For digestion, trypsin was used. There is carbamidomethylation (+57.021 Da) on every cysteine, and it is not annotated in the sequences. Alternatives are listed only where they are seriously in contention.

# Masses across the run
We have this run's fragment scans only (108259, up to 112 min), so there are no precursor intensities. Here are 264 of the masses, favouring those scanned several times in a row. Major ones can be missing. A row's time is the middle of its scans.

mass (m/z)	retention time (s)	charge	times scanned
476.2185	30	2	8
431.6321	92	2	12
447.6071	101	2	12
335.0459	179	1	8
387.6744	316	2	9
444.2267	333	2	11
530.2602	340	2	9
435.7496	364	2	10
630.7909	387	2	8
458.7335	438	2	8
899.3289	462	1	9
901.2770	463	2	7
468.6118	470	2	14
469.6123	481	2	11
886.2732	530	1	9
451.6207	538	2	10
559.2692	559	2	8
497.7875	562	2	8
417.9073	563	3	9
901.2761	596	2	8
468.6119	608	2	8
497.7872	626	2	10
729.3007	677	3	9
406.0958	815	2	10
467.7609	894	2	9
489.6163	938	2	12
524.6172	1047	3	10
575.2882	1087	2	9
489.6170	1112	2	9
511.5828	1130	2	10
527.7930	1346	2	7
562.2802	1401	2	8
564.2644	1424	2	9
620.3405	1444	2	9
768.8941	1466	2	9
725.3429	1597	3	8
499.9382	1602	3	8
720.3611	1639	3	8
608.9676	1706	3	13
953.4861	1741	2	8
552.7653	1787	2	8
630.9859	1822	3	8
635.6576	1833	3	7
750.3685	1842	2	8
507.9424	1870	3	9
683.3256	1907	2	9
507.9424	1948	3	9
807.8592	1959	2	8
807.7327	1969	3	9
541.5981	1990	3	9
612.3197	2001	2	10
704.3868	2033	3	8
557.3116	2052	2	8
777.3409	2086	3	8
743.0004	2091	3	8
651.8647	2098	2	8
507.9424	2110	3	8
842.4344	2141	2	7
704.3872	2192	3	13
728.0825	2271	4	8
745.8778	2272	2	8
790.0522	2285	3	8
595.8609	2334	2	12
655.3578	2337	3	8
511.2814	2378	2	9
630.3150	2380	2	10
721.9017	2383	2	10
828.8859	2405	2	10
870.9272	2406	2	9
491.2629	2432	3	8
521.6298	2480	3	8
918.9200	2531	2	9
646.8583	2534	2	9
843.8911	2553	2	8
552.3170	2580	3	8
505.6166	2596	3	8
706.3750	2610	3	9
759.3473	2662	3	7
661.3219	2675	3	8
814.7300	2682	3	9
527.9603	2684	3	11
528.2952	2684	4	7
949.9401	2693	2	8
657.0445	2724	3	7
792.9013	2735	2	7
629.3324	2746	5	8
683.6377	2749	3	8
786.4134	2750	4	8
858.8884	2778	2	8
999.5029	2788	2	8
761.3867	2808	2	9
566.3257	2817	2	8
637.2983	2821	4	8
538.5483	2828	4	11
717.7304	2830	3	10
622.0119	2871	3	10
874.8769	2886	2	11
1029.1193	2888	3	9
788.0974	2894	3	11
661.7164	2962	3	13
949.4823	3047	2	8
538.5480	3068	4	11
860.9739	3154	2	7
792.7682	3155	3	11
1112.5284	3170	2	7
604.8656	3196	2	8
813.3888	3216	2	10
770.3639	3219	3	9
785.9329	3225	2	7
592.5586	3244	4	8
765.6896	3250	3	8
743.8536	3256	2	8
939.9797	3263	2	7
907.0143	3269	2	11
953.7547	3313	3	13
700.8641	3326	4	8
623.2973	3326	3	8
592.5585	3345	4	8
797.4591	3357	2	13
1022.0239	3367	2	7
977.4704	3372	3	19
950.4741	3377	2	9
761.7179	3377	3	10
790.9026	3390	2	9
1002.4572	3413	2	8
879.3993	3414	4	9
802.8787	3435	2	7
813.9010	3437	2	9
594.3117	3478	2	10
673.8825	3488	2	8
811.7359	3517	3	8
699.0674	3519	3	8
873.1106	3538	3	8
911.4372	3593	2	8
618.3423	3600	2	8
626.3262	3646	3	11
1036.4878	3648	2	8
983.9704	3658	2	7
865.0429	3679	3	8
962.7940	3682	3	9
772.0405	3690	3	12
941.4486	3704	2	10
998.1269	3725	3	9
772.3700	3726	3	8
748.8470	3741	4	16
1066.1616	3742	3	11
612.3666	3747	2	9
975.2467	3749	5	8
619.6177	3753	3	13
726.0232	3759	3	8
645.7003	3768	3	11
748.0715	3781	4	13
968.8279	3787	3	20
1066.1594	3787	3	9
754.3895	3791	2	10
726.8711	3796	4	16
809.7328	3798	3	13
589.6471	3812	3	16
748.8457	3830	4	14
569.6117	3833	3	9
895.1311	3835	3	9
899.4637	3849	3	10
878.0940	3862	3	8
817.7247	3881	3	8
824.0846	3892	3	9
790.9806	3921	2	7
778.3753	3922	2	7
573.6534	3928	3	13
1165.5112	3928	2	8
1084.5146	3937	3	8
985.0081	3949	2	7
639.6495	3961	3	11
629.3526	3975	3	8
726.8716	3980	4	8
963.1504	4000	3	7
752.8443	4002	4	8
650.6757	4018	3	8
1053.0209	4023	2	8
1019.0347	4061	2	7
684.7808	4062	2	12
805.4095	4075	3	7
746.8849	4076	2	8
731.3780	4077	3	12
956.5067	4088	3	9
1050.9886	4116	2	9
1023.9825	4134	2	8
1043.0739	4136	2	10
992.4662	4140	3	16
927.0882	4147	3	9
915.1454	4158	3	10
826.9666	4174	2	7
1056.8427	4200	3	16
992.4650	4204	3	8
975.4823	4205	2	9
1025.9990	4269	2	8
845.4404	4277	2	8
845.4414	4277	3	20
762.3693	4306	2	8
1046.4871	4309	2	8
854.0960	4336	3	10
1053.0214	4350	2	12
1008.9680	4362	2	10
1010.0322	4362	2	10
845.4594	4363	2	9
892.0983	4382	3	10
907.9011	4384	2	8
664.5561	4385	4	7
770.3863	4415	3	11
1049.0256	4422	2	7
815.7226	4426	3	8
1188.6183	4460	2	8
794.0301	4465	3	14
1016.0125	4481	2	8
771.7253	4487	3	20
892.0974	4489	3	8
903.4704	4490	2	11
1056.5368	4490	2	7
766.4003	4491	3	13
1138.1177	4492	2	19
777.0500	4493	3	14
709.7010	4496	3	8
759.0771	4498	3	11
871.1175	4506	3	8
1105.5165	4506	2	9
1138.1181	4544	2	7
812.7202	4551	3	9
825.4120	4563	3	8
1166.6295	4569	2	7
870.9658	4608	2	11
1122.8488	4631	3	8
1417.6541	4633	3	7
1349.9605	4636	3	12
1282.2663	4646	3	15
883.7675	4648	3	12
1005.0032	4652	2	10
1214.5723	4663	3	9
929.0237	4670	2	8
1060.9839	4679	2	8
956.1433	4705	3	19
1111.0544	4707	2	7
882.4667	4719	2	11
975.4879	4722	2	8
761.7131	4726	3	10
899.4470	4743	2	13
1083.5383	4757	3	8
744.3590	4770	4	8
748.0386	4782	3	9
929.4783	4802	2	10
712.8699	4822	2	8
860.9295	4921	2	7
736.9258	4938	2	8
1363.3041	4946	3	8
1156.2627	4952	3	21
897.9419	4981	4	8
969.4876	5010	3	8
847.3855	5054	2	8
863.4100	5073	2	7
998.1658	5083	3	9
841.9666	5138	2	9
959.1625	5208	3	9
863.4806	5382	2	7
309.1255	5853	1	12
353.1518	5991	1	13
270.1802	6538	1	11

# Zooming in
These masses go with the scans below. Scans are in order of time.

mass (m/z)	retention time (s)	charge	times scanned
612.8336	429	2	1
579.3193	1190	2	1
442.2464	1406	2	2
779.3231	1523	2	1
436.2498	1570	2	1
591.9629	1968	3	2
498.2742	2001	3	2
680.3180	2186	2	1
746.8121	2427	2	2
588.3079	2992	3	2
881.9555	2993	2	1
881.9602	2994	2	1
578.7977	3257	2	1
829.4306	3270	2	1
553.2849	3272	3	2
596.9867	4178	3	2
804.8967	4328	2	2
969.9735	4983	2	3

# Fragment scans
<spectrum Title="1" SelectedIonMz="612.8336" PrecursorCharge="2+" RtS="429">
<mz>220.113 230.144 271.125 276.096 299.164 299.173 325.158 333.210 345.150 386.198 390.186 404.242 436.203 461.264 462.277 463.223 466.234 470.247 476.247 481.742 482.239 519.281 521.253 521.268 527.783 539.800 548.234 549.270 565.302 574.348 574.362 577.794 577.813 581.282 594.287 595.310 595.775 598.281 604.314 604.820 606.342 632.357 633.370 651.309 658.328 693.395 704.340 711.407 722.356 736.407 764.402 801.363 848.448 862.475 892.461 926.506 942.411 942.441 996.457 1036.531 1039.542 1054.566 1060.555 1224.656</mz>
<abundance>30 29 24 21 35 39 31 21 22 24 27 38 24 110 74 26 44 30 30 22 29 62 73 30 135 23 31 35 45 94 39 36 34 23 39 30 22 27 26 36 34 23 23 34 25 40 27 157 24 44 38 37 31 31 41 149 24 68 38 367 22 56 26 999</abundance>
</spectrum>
Proposed peptide: GIQSQHIGASVK
Confidence in the match: 99%
Other contenders: nothing close
What each peak is: prec = 1224.656 | y7 = 711.407 | y9 = 926.506 | y10(2+) = 527.783 | y5 = 461.264 | y10-NH3(2+) = 519.281 | y10 = 1054.566 | a7 = 736.407 | b9 = 892.461 | y7-H2O = 693.395 | y6 = 574.362 | b3 = 299.173 | b7 = 764.402 | prec-NH3(2+) iso1 = 604.820 | b6 = 651.309 | b11-H2O = 1060.555 | prec-NH3(2+) = 604.314 | b4 = 386.198 | b10-NH3(2+) = 481.742 | y3 = 333.210

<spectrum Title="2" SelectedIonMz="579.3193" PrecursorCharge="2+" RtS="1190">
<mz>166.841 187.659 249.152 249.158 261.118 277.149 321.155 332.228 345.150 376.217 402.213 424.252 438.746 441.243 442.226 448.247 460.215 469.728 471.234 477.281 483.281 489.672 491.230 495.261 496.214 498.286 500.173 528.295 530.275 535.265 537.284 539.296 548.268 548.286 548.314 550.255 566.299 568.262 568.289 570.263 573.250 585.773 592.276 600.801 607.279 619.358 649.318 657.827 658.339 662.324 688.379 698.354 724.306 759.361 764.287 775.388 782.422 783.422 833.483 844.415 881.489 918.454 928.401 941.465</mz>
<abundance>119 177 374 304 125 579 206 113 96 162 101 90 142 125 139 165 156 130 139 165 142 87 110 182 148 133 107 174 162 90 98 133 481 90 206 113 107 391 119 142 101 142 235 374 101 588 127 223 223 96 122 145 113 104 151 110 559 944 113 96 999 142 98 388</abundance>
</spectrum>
Proposed peptide: YLVYAAAMKK
Confidence in the match: 99%
Other contenders: nothing close
What each peak is: y8 = 881.489 | y6 = 619.358 | b2 = 277.149 | y7 = 782.422 | a2 = 249.158 | y5 = 548.314 | y4 = 477.281 | b3 = 376.217 | b4 = 539.296 | y8(2+) = 441.243 | internal AAMK = 402.213

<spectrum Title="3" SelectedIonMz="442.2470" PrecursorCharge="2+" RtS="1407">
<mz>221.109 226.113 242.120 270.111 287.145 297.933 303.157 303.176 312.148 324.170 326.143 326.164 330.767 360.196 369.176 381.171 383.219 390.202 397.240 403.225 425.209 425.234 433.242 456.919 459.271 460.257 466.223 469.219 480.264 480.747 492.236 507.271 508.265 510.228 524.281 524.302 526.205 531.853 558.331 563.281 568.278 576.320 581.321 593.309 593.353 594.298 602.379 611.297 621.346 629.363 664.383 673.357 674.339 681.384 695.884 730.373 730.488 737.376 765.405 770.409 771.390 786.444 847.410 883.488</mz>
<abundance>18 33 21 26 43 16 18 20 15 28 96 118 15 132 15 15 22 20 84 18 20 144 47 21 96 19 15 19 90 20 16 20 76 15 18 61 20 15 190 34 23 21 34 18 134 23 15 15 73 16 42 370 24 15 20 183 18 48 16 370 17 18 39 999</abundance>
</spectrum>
Proposed peptide: no peptide assigned

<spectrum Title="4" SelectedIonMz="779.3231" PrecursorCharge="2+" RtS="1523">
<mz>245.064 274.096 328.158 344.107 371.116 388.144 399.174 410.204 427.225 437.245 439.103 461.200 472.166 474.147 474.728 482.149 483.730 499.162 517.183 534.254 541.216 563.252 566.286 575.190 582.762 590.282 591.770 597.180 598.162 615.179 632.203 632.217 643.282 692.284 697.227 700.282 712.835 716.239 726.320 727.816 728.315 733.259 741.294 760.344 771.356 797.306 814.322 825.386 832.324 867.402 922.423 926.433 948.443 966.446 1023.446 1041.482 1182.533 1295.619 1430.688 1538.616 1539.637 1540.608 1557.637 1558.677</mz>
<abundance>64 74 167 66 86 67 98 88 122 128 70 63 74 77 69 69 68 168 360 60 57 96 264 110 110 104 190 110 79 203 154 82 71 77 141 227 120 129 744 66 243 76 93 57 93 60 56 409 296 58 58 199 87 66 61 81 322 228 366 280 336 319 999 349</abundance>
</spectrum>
Proposed peptide: SADNEDTVCEYVR
Confidence in the match: 99%
Other contenders: nothing close
What each peak is: prec = 1557.637 | y5 = 726.320 | y6 = 825.386 | b5 = 517.183 | b8 = 832.324 | y4 = 566.286 | y11(2+) = 700.282 | b6-NH3 = 615.179 | y7 = 926.433 | b7-NH3 = 716.239 | y3 = 437.245 | b4-NH3 = 371.116 | b6 = 632.217 | internal DNED = 474.147 | b7 = 733.259 | b4 = 388.144 | y8-H2O = 1023.446 | b8-H2O = 814.322

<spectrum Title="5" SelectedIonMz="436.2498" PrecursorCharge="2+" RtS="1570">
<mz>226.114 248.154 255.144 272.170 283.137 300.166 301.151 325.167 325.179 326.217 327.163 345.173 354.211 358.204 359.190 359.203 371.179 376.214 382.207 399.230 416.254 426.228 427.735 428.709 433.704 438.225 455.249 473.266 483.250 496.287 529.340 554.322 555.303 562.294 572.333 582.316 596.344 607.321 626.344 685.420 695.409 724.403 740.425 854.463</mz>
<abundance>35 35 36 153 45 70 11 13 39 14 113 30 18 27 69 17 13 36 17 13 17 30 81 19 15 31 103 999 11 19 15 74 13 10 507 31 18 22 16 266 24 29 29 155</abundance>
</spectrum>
Proposed peptide: WLVPQTK
Confidence in the match: 85%
Other contenders: nothing close
What each peak is: y4 = 473.266 | y5 = 572.333 | y6 = 685.420 | a2 = 272.170 | internal PQT = 327.163 | prec-NH3(2+) = 427.735 | y5-H2O = 554.322 | b2 = 300.166 | y3-NH3 = 359.190 | y3 = 376.214 | internal PQ = 226.114 | internal VPQT = 426.228 | y3-H2O = 358.204 | b5-NH3 = 607.321 | b4 = 496.287 | b3 = 399.230 | y5-NH3 = 555.303

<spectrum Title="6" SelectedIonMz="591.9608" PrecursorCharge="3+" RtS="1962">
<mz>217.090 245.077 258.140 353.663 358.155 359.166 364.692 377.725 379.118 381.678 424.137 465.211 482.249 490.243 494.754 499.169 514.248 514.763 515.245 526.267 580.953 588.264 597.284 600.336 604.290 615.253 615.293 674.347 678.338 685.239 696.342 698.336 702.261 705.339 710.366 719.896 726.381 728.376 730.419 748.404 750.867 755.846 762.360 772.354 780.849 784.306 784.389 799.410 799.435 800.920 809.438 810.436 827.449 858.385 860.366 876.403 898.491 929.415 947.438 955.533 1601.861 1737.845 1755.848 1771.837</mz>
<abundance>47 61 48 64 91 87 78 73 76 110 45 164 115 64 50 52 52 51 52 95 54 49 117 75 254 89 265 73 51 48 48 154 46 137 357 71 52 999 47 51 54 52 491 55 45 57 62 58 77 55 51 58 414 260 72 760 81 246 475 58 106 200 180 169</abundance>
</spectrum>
Proposed peptide: EKIEDLVANGTNEDVK
Confidence in the match: 99%
Other contenders: nothing close
What each peak is: b6 = 728.376 | y8 = 876.403 | y7 = 762.360 | y9 = 947.438 | b7 = 827.449 | b6-H2O = 710.366 | b5 = 615.293 | y8-H2O = 858.385 | y5 = 604.290 | y9-H2O = 929.415 | y9-H2O(2+) = 465.211 | b13-H2O(2+) = 698.336 | y6 = 705.339 | b5-H2O = 597.284 | b4-H2O = 482.249 | y7(2+) = 381.678 | b10-H2O(2+) = 526.267 | b8 = 898.491 | b6(2+) = 364.692 | y4 = 490.243 | internal ED = 245.077 | y10-NH3(2+) = 515.245 | b14-H2O(2+) = 755.846 | b7-H2O = 809.438 | b2 = 258.140

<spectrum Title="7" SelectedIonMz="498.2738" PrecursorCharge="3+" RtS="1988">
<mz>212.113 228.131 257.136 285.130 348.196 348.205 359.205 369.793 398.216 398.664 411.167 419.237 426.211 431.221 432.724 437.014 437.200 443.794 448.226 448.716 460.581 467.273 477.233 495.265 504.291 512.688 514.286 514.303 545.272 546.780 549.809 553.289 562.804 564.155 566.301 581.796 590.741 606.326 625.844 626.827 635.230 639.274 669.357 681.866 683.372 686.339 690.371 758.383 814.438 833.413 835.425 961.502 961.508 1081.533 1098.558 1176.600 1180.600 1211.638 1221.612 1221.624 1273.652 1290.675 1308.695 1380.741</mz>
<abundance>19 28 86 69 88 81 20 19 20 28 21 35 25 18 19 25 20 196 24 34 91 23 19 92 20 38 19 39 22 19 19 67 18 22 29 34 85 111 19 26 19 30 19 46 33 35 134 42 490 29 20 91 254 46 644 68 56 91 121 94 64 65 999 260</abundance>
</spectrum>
Proposed peptide: IAPLHFPIREDGK
Confidence in the match: 99%
Other contenders: nothing close
What each peak is: y11 = 1308.695 | y9 = 1098.558 | y7 = 814.438 | y8 = 961.508 | y12(2+) = 690.371 | y10(2+) = 606.326 | internal PLHF = 495.265 | y10 = 1211.638 | y12(3+) = 460.581 | internal HF-CO = 257.136 | internal HF = 285.130 | y11-H2O = 1290.675 | y12-NH3(2+) = 681.866 | y9-NH3 = 1081.533 | b5-H2O = 514.303 | internal APLH = 419.237 | internal LHF = 398.216

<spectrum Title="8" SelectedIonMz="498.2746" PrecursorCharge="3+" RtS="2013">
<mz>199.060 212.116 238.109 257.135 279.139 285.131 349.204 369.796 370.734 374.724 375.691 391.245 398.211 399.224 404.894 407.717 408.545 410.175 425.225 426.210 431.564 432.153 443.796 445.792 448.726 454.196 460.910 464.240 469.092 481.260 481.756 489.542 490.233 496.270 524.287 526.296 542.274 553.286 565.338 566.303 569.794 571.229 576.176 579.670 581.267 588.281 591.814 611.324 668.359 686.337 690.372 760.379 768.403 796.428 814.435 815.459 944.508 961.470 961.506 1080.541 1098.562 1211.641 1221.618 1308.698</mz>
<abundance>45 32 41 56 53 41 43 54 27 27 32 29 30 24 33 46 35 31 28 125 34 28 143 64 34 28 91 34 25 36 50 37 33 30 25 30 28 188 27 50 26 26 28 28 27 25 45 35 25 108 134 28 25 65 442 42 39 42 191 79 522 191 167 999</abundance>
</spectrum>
The same precursor as scan 7 and at about the same time. Recurring here: that scan's y7, y8, y9, y10, y11 and y12(2+).
Proposed peptide: IAPLHFPIREDGK
Confidence in the match: 99%
Other contenders: nothing close
What each peak is: y11 = 1308.698 | y9 = 1098.562 | y7 = 814.435 | y8 = 961.506 | y10 = 1211.641 | y12(2+) = 690.372 | y9-H2O = 1080.541 | y7-H2O = 796.428 | y7(2+) = 407.717 | internal HF = 285.131 | y8(2+) = 481.260

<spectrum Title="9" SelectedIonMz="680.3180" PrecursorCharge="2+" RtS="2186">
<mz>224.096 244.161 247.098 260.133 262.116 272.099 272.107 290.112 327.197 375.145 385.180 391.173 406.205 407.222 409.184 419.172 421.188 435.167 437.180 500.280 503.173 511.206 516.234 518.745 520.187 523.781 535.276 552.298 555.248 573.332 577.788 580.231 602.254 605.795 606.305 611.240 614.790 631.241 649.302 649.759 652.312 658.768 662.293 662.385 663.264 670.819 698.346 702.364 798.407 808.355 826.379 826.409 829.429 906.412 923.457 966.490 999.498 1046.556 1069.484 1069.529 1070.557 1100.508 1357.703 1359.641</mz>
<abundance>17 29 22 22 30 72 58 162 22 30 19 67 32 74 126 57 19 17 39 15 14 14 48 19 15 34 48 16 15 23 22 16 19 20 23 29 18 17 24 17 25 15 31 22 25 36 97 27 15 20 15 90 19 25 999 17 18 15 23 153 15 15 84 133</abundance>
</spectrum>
Proposed peptide: MGTFPQYQYPK
Confidence in the match: 99%
Other contenders: nothing close
What each peak is: y7 = 923.457 | b3 = 290.112 | a4 = 409.184 | y5 = 698.346 | y6 = 826.409 | y3 = 407.222 | b3-H2O = 272.107 | b4-H2O = 419.172 | b5-H2O = 516.234 | y4 = 535.276 | b4 = 437.180 | b6 = 662.293 | a3 = 262.116 | y2 = 244.161 | y7-NH3 = 906.412 | y9-NH3(2+) = 577.788 | y10-H2O(2+) = 605.795 | y10(2+) = 614.790

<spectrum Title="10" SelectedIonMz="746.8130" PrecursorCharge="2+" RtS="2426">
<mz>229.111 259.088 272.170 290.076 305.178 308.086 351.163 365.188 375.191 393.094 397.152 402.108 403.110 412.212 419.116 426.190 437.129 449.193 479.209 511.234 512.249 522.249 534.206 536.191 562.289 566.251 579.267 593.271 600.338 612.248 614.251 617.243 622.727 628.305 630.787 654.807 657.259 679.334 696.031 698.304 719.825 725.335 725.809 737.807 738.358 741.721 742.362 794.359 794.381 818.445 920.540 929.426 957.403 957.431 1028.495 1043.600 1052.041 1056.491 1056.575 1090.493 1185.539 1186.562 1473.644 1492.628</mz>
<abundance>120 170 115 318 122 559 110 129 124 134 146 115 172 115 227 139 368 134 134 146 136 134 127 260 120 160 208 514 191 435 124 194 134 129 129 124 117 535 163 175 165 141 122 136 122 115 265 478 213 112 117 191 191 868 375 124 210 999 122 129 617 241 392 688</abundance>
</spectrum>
Proposed peptide: GLEEHLDYVEEC
Confidence in the match: 99%
Other contenders: nothing close
What each peak is: b9 = 1056.491 | b8 = 957.431 | b10 = 1185.539 | y2 = 308.086 | b6 = 679.334 | b10(2+) = 593.271 | b7 = 794.359 | a9 = 1028.495 | y3 = 437.129 | y2-H2O = 290.076 | y4 = 536.191 | y3-H2O = 419.116 | a8 = 929.426 | b5 = 566.251 | prec-H2O(2+) = 737.807 | b8(2+) = 479.209

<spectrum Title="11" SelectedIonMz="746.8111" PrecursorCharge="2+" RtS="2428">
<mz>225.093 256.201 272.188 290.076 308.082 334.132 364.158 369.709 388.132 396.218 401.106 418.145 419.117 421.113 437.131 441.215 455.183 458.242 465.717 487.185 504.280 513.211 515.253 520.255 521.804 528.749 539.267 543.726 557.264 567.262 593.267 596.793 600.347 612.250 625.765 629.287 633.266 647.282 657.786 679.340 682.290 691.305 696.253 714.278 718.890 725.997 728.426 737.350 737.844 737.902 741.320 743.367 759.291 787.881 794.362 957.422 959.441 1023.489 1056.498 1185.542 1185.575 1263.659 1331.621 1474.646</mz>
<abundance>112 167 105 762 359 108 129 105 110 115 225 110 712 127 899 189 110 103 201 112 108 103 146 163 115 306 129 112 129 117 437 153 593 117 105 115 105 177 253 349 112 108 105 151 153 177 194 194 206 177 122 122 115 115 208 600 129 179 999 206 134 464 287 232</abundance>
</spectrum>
The same precursor as scan 10 and at about the same time. The peaks in common include scan 10's b6, b7, b8, b9, b10, b10(2+) and y3.
Proposed peptide: GLEEHLDYVEEC
Confidence in the match: 99%
Other contenders: nothing close
What each peak is: b9 = 1056.498 | y3 = 437.131 | y2-H2O = 290.076 | y3-H2O = 419.117 | b8 = 957.422 | b10(2+) = 593.267 | b6 = 679.340 | b9(2+) = 528.749 | b11(2+) = 657.786 | b7 = 794.362 | b10 = 1185.542

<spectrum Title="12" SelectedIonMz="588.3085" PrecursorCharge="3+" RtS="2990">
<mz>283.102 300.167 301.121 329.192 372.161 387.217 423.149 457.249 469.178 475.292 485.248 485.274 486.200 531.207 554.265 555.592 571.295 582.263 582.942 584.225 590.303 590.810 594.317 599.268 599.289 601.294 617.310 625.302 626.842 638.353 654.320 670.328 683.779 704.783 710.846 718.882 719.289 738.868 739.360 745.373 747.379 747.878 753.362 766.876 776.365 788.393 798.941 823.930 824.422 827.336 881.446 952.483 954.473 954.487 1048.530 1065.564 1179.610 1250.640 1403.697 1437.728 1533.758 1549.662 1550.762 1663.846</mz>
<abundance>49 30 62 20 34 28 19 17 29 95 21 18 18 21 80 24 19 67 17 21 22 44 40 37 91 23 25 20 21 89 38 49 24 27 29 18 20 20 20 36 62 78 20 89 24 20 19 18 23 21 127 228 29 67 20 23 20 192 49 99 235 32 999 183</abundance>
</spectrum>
Proposed peptide: VLGGWANIANEYATKR
Confidence in the match: 99%
Other contenders: nothing close
What each peak is: y14 = 1550.762 | y14-NH3 = 1533.758 | y8 = 952.483 | y11 = 1250.640 | y15 = 1663.846 | y7 = 881.446 | y4 = 475.292 | y14-H2O(2+) = 766.876 | y5 = 638.353 | y13(2+) iso1 = 747.878 | y13(2+) = 747.379 | y11-NH3(2+) = 617.310 | y9 = 1065.564 | y10(2+) = 590.303 | internal WANI = 485.248 | y9-NH3 = 1048.530 | y10 = 1179.610 | y13-NH3(2+) = 738.868 | y15-NH3(2+) = 823.930

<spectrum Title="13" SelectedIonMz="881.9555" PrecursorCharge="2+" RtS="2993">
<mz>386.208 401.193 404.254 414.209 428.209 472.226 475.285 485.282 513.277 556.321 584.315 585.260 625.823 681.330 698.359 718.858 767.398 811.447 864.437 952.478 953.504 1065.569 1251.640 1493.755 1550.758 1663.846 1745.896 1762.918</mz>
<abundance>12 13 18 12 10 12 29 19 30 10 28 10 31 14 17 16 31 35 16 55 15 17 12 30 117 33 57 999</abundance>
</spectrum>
Same neutral mass as scan 12, in a different charge state and at about the same time. Shared peaks include scan 12's y8, y9, y14 and y15.
Proposed peptide: VLGGWANIANEYATKR
Confidence in the match: 99%
Other contenders: nothing close
What each peak is: prec = 1762.918 | y14 = 1550.758 | y8 = 952.478 | b8 = 811.447 | y15 = 1663.846 | y11(2+) = 625.823 | y6 = 767.398 | y13 = 1493.755 | b5 = 513.277 | b6 = 584.315 | a5 = 485.282 | y3 = 404.254 | b7 = 698.359 | y9 = 1065.569 | y12(2+) = 718.858 | b7-NH3 = 681.330 | internal LGGW = 414.209 | a6 = 556.321 | internal IANE = 428.209

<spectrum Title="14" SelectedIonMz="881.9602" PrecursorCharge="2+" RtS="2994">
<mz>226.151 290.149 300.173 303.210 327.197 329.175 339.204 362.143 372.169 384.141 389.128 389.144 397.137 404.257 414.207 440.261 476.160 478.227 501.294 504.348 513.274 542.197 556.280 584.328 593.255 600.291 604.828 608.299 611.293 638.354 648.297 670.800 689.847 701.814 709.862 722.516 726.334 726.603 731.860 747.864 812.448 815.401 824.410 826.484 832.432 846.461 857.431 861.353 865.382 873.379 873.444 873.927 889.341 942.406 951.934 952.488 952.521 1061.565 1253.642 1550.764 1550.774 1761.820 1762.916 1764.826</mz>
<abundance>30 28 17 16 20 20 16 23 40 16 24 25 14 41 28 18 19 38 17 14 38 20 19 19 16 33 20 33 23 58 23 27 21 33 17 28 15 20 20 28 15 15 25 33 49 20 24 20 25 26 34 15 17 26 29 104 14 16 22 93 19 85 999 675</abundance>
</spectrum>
Same neutral mass as scan 12, in a different charge state and at about the same time. Recurring here: that scan's y5, y8 and y14.
Proposed peptide: VLGGWANIANEYATKR
Confidence in the match: 90%
Other contenders: nothing close
What each peak is: y8 = 952.488 | y5 = 638.354 | y15(2+) = 832.432 | y3 = 404.257 | b5 = 513.274 | prec-NH3(2+) = 873.444 | b4 = 327.197 | b6 = 584.328 | y14 = 1550.774 | y12-H2O(2+) = 709.862 | y2 = 303.210

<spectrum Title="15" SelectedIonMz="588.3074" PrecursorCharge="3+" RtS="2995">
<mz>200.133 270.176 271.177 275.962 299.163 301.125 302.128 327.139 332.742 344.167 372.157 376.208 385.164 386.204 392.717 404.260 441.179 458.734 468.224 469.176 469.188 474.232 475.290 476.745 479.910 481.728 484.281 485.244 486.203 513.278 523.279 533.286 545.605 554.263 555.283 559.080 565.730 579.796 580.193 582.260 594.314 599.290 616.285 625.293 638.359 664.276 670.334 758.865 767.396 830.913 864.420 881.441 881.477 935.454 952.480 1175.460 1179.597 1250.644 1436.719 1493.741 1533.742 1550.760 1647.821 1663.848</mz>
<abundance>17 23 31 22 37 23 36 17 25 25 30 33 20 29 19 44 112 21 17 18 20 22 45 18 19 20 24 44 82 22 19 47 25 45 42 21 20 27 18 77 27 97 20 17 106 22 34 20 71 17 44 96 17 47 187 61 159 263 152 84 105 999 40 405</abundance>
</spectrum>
The same precursor as scan 12 and at about the same time. Recurring here: that scan's y4, y5, y7, y8, y10, y11, y14 and y15.
Proposed peptide: VLGGWANIANEYATKR
Confidence in the match: 99%
Other contenders: nothing close
What each peak is: y14 = 1550.760 | y15 = 1663.848 | y11 = 1250.644 | y8 = 952.480 | y10 = 1179.597 | y12 = 1436.719 | y5 = 638.359 | y14-NH3 = 1533.742 | y7 = 881.441 | y13 = 1493.741 | y6 = 767.396 | y9(2+) = 533.286 | y8-NH3 = 935.454 | y4 = 475.290 | y7-NH3 = 864.420 | y3 = 404.260 | y15(3+) = 555.283 | b3 = 270.176 | b5 = 513.278 | y8(2+) = 476.745 | y8-NH3(2+) = 468.224

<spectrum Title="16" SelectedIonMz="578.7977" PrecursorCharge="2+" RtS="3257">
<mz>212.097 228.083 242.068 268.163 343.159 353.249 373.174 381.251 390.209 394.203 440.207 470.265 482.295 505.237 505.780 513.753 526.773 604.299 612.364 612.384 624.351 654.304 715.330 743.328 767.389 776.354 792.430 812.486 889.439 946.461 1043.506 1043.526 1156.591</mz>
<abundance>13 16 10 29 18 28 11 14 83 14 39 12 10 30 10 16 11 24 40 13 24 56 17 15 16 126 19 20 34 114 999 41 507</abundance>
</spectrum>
Proposed peptide: IPGLGDVDWGK
Confidence in the match: 95%
Other contenders: nothing close
What each peak is: y10 = 1043.506 | prec = 1156.591 | y7 = 776.354 | y9 = 946.461 | y3 = 390.209 | internal PGLGD = 440.207 | y8 = 889.439 | y4 = 505.237 | b3 = 268.163 | a4 = 353.249 | y5 = 604.299 | internal GLGD = 343.159 | b8 = 767.389 | y10-NH3(2+) = 513.753 | b4 = 381.251

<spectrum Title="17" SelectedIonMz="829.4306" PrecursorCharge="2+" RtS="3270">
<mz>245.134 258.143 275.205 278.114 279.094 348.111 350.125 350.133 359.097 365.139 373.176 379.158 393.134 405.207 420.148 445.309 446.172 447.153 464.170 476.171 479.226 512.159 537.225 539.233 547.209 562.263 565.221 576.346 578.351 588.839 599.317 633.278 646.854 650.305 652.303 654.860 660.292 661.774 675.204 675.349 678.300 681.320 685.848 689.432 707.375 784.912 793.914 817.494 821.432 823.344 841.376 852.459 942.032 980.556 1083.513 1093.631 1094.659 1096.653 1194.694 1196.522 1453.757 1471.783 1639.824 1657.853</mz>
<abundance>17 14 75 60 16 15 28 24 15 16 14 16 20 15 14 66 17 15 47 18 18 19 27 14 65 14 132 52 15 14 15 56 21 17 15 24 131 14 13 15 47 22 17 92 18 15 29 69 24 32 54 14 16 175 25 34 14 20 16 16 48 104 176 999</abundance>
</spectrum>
Proposed peptide: ADYNTIYQLMAVKK
Confidence in the match: 99%
Other contenders: nothing close
What each peak is: prec = 1657.853 | y8 = 980.556 | b5 = 565.221 | b6-H2O = 660.292 | y12 = 1471.783 | y6 = 689.432 | y2 = 275.205 | y7 = 817.494 | y4 = 445.309 | b5-H2O = 547.209 | b7 = 841.376 | y5 = 576.346 | y12-H2O = 1453.757 | b4 = 464.170 | b6 = 678.300 | y9 = 1093.631 | b7-H2O = 823.344 | y13(2+) = 793.914 | a5 = 537.225 | y11(2+) = 654.860 | b3 = 350.133 | internal DYN = 393.134 | a6 = 650.305 | b4-H2O = 446.172 | internal YNT = 379.158 | b10-NH3 = 1196.522 | y10 = 1194.694 | internal IYQ = 405.207 | b4-NH3 = 447.153 | y13-H2O(2+) = 784.912 | y10-H2O(2+) = 588.839

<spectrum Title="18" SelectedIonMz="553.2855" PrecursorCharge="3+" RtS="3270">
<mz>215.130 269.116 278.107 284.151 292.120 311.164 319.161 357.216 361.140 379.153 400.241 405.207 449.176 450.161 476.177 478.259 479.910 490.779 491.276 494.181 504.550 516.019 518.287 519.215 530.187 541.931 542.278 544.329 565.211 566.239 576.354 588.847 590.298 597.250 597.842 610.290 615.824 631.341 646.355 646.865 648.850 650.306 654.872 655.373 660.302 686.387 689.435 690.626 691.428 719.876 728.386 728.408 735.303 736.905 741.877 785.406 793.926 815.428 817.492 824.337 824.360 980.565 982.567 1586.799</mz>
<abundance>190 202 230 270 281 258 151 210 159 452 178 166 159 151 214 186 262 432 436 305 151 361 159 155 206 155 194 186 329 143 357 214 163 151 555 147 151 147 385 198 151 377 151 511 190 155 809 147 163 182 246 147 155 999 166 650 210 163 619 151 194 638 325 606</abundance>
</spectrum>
Same neutral mass as scan 17, at another charge and at about the same time. Shared peaks include that scan's y5, y6, y7, y8, y11(2+) and y13(2+).
Proposed peptide: ADYNTIYQLMAVKK
Confidence in the match: 99%
Other contenders: nothing close
What each peak is: y6 = 689.435 | y13-NH3(2+) = 785.406 | y8 = 980.565 | y7 = 817.492 | y13 = 1586.799 | y10(2+) = 597.842 | y8(2+) iso1 = 491.276 | y8(2+) = 490.779 | y11-NH3(2+) = 646.355 | y5 = 576.354 | y10-H2O(2+) = 588.847 | y13(2+) = 793.926 | b6-H2O = 660.302 | y11(2+) = 654.872 | b7-NH3 = 824.337

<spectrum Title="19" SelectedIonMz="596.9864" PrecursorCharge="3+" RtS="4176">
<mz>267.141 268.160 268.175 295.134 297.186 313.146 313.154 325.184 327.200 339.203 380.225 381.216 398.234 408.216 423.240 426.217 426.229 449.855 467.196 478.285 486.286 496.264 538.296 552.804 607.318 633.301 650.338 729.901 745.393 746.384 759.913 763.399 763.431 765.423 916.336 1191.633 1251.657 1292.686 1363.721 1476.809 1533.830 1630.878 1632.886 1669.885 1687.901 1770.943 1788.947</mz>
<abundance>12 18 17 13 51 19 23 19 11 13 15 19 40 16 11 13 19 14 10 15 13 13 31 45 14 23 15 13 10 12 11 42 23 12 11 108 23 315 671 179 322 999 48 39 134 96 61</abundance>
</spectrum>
Proposed peptide: TGPGIATSLIDLGDRFR
Confidence in the match: 99%
Other contenders: nothing close
What each peak is: y15 = 1630.878 | y12 = 1363.721 | y14 = 1533.830 | y11 = 1292.686 | y13 = 1476.809 | y16 = 1687.901 | y10 = 1191.633 | prec = 1788.947 | y9(2+) = 552.804 | a5 = 398.234 | y16-H2O = 1669.885 | y5-NH3 = 633.301 | b4 = 313.154 | b5 = 426.229 | internal GPGI = 325.184 | b5-H2O = 408.216 | y5 = 650.338 | y3 = 478.285 | y8(2+) = 496.264 | y13-H2O(2+) = 729.901 | b4-H2O = 295.134 | y6-NH3 = 746.384 | y6-H2O = 745.393

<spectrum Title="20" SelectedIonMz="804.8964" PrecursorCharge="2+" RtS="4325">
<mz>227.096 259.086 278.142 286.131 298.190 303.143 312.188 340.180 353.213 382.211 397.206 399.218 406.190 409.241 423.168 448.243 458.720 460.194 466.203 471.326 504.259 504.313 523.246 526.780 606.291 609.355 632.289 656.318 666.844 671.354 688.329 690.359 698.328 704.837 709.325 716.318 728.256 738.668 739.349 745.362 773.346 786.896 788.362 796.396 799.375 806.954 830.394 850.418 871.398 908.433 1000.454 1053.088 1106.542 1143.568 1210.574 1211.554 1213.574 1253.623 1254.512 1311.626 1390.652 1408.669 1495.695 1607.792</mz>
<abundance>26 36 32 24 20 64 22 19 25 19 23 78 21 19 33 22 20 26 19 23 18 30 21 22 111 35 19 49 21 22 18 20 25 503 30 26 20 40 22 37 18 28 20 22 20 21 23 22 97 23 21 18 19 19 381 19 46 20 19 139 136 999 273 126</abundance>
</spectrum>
Proposed peptide: unassigned

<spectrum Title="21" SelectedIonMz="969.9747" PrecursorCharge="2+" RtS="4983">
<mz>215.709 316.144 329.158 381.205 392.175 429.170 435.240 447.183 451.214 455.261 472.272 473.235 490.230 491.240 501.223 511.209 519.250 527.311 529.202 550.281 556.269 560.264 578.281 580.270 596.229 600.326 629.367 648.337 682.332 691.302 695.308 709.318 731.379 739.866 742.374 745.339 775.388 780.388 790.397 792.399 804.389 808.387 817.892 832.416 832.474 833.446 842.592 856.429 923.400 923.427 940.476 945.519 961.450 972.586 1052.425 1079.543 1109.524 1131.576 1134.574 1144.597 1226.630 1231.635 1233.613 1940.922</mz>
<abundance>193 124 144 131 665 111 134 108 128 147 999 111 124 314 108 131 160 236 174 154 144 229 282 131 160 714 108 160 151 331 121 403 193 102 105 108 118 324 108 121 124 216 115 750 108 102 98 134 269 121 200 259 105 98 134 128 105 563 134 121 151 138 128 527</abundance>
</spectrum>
Proposed peptide: IDYVSMVDALTMQPVEK
Confidence in the match: 99%
Other contenders: nothing close
What each peak is: y4 = 472.272 | y7 = 832.416 | y5 = 600.326 | b3 = 392.175 | y10 = 1131.576 | b6 = 709.318 | b6-H2O = 691.302 | a7 = 780.388 | b5 = 578.281 | y8 = 945.519 | b5-H2O = 560.264 | b7 = 808.387 | y6 = 731.379 | a5 = 550.281 | b8 = 923.427 | b4-H2O = 473.235 | prec-NH3(2+) = 961.450

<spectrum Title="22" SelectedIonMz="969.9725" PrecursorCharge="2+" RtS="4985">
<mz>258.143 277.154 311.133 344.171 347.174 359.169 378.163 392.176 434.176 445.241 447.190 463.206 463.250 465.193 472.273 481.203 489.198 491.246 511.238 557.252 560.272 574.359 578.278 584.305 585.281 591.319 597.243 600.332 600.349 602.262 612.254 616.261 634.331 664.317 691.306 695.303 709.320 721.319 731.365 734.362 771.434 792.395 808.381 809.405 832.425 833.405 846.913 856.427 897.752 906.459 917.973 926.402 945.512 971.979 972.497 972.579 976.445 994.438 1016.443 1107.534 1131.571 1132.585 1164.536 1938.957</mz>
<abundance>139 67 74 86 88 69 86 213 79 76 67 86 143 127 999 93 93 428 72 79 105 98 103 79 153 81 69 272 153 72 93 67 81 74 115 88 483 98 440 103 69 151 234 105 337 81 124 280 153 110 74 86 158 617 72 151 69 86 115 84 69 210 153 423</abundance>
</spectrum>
Same precursor as scan 21 and at about the same time. The peaks in common include scan 21's b6, b7, y4, y5, y6, y7, y8 and y10.
Proposed peptide: IDYVSMVDALTMQPVEK
Confidence in the match: 98%
Other contenders: nothing close
What each peak is: y4 = 472.273 | b6 = 709.320 | y6 = 731.365 | b4 = 491.246 | y7 = 832.425 | y5 = 600.332 | b7 = 808.381 | b3 = 392.176 | y8 = 945.512 | a4 = 463.250 | y2-H2O = 258.143 | internal DYVS = 465.193 | y15-H2O(2+) = 846.913 | b6-H2O = 691.306 | b5-H2O = 560.272 | b5 = 578.278 | internal DYV = 378.163 | b9 = 994.438 | b10 = 1107.534 | b9-H2O = 976.445 | y10 = 1131.571

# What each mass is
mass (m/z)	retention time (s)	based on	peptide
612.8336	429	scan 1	GIQSQHIGASVK
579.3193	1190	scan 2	YLVYAAAMKK
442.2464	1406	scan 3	not assigned
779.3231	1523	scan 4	SADNEDTVCEYVR
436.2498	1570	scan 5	WLVPQTK
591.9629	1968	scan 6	EKIEDLVANGTNEDVK
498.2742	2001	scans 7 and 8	IAPLHFPIREDGK
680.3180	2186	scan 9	MGTFPQYQYPK
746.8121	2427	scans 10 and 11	GLEEHLDYVEEC
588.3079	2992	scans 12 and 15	VLGGWANIANEYATKR
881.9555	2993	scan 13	VLGGWANIANEYATKR
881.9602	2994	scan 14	VLGGWANIANEYATKR
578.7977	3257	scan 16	IPGLGDVDWGK
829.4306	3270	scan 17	ADYNTIYQLMAVKK
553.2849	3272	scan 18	ADYNTIYQLMAVKK
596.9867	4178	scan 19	TGPGIATSLIDLGDRFR
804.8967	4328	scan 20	not assigned
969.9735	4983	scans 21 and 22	IDYVSMVDALTMQPVEK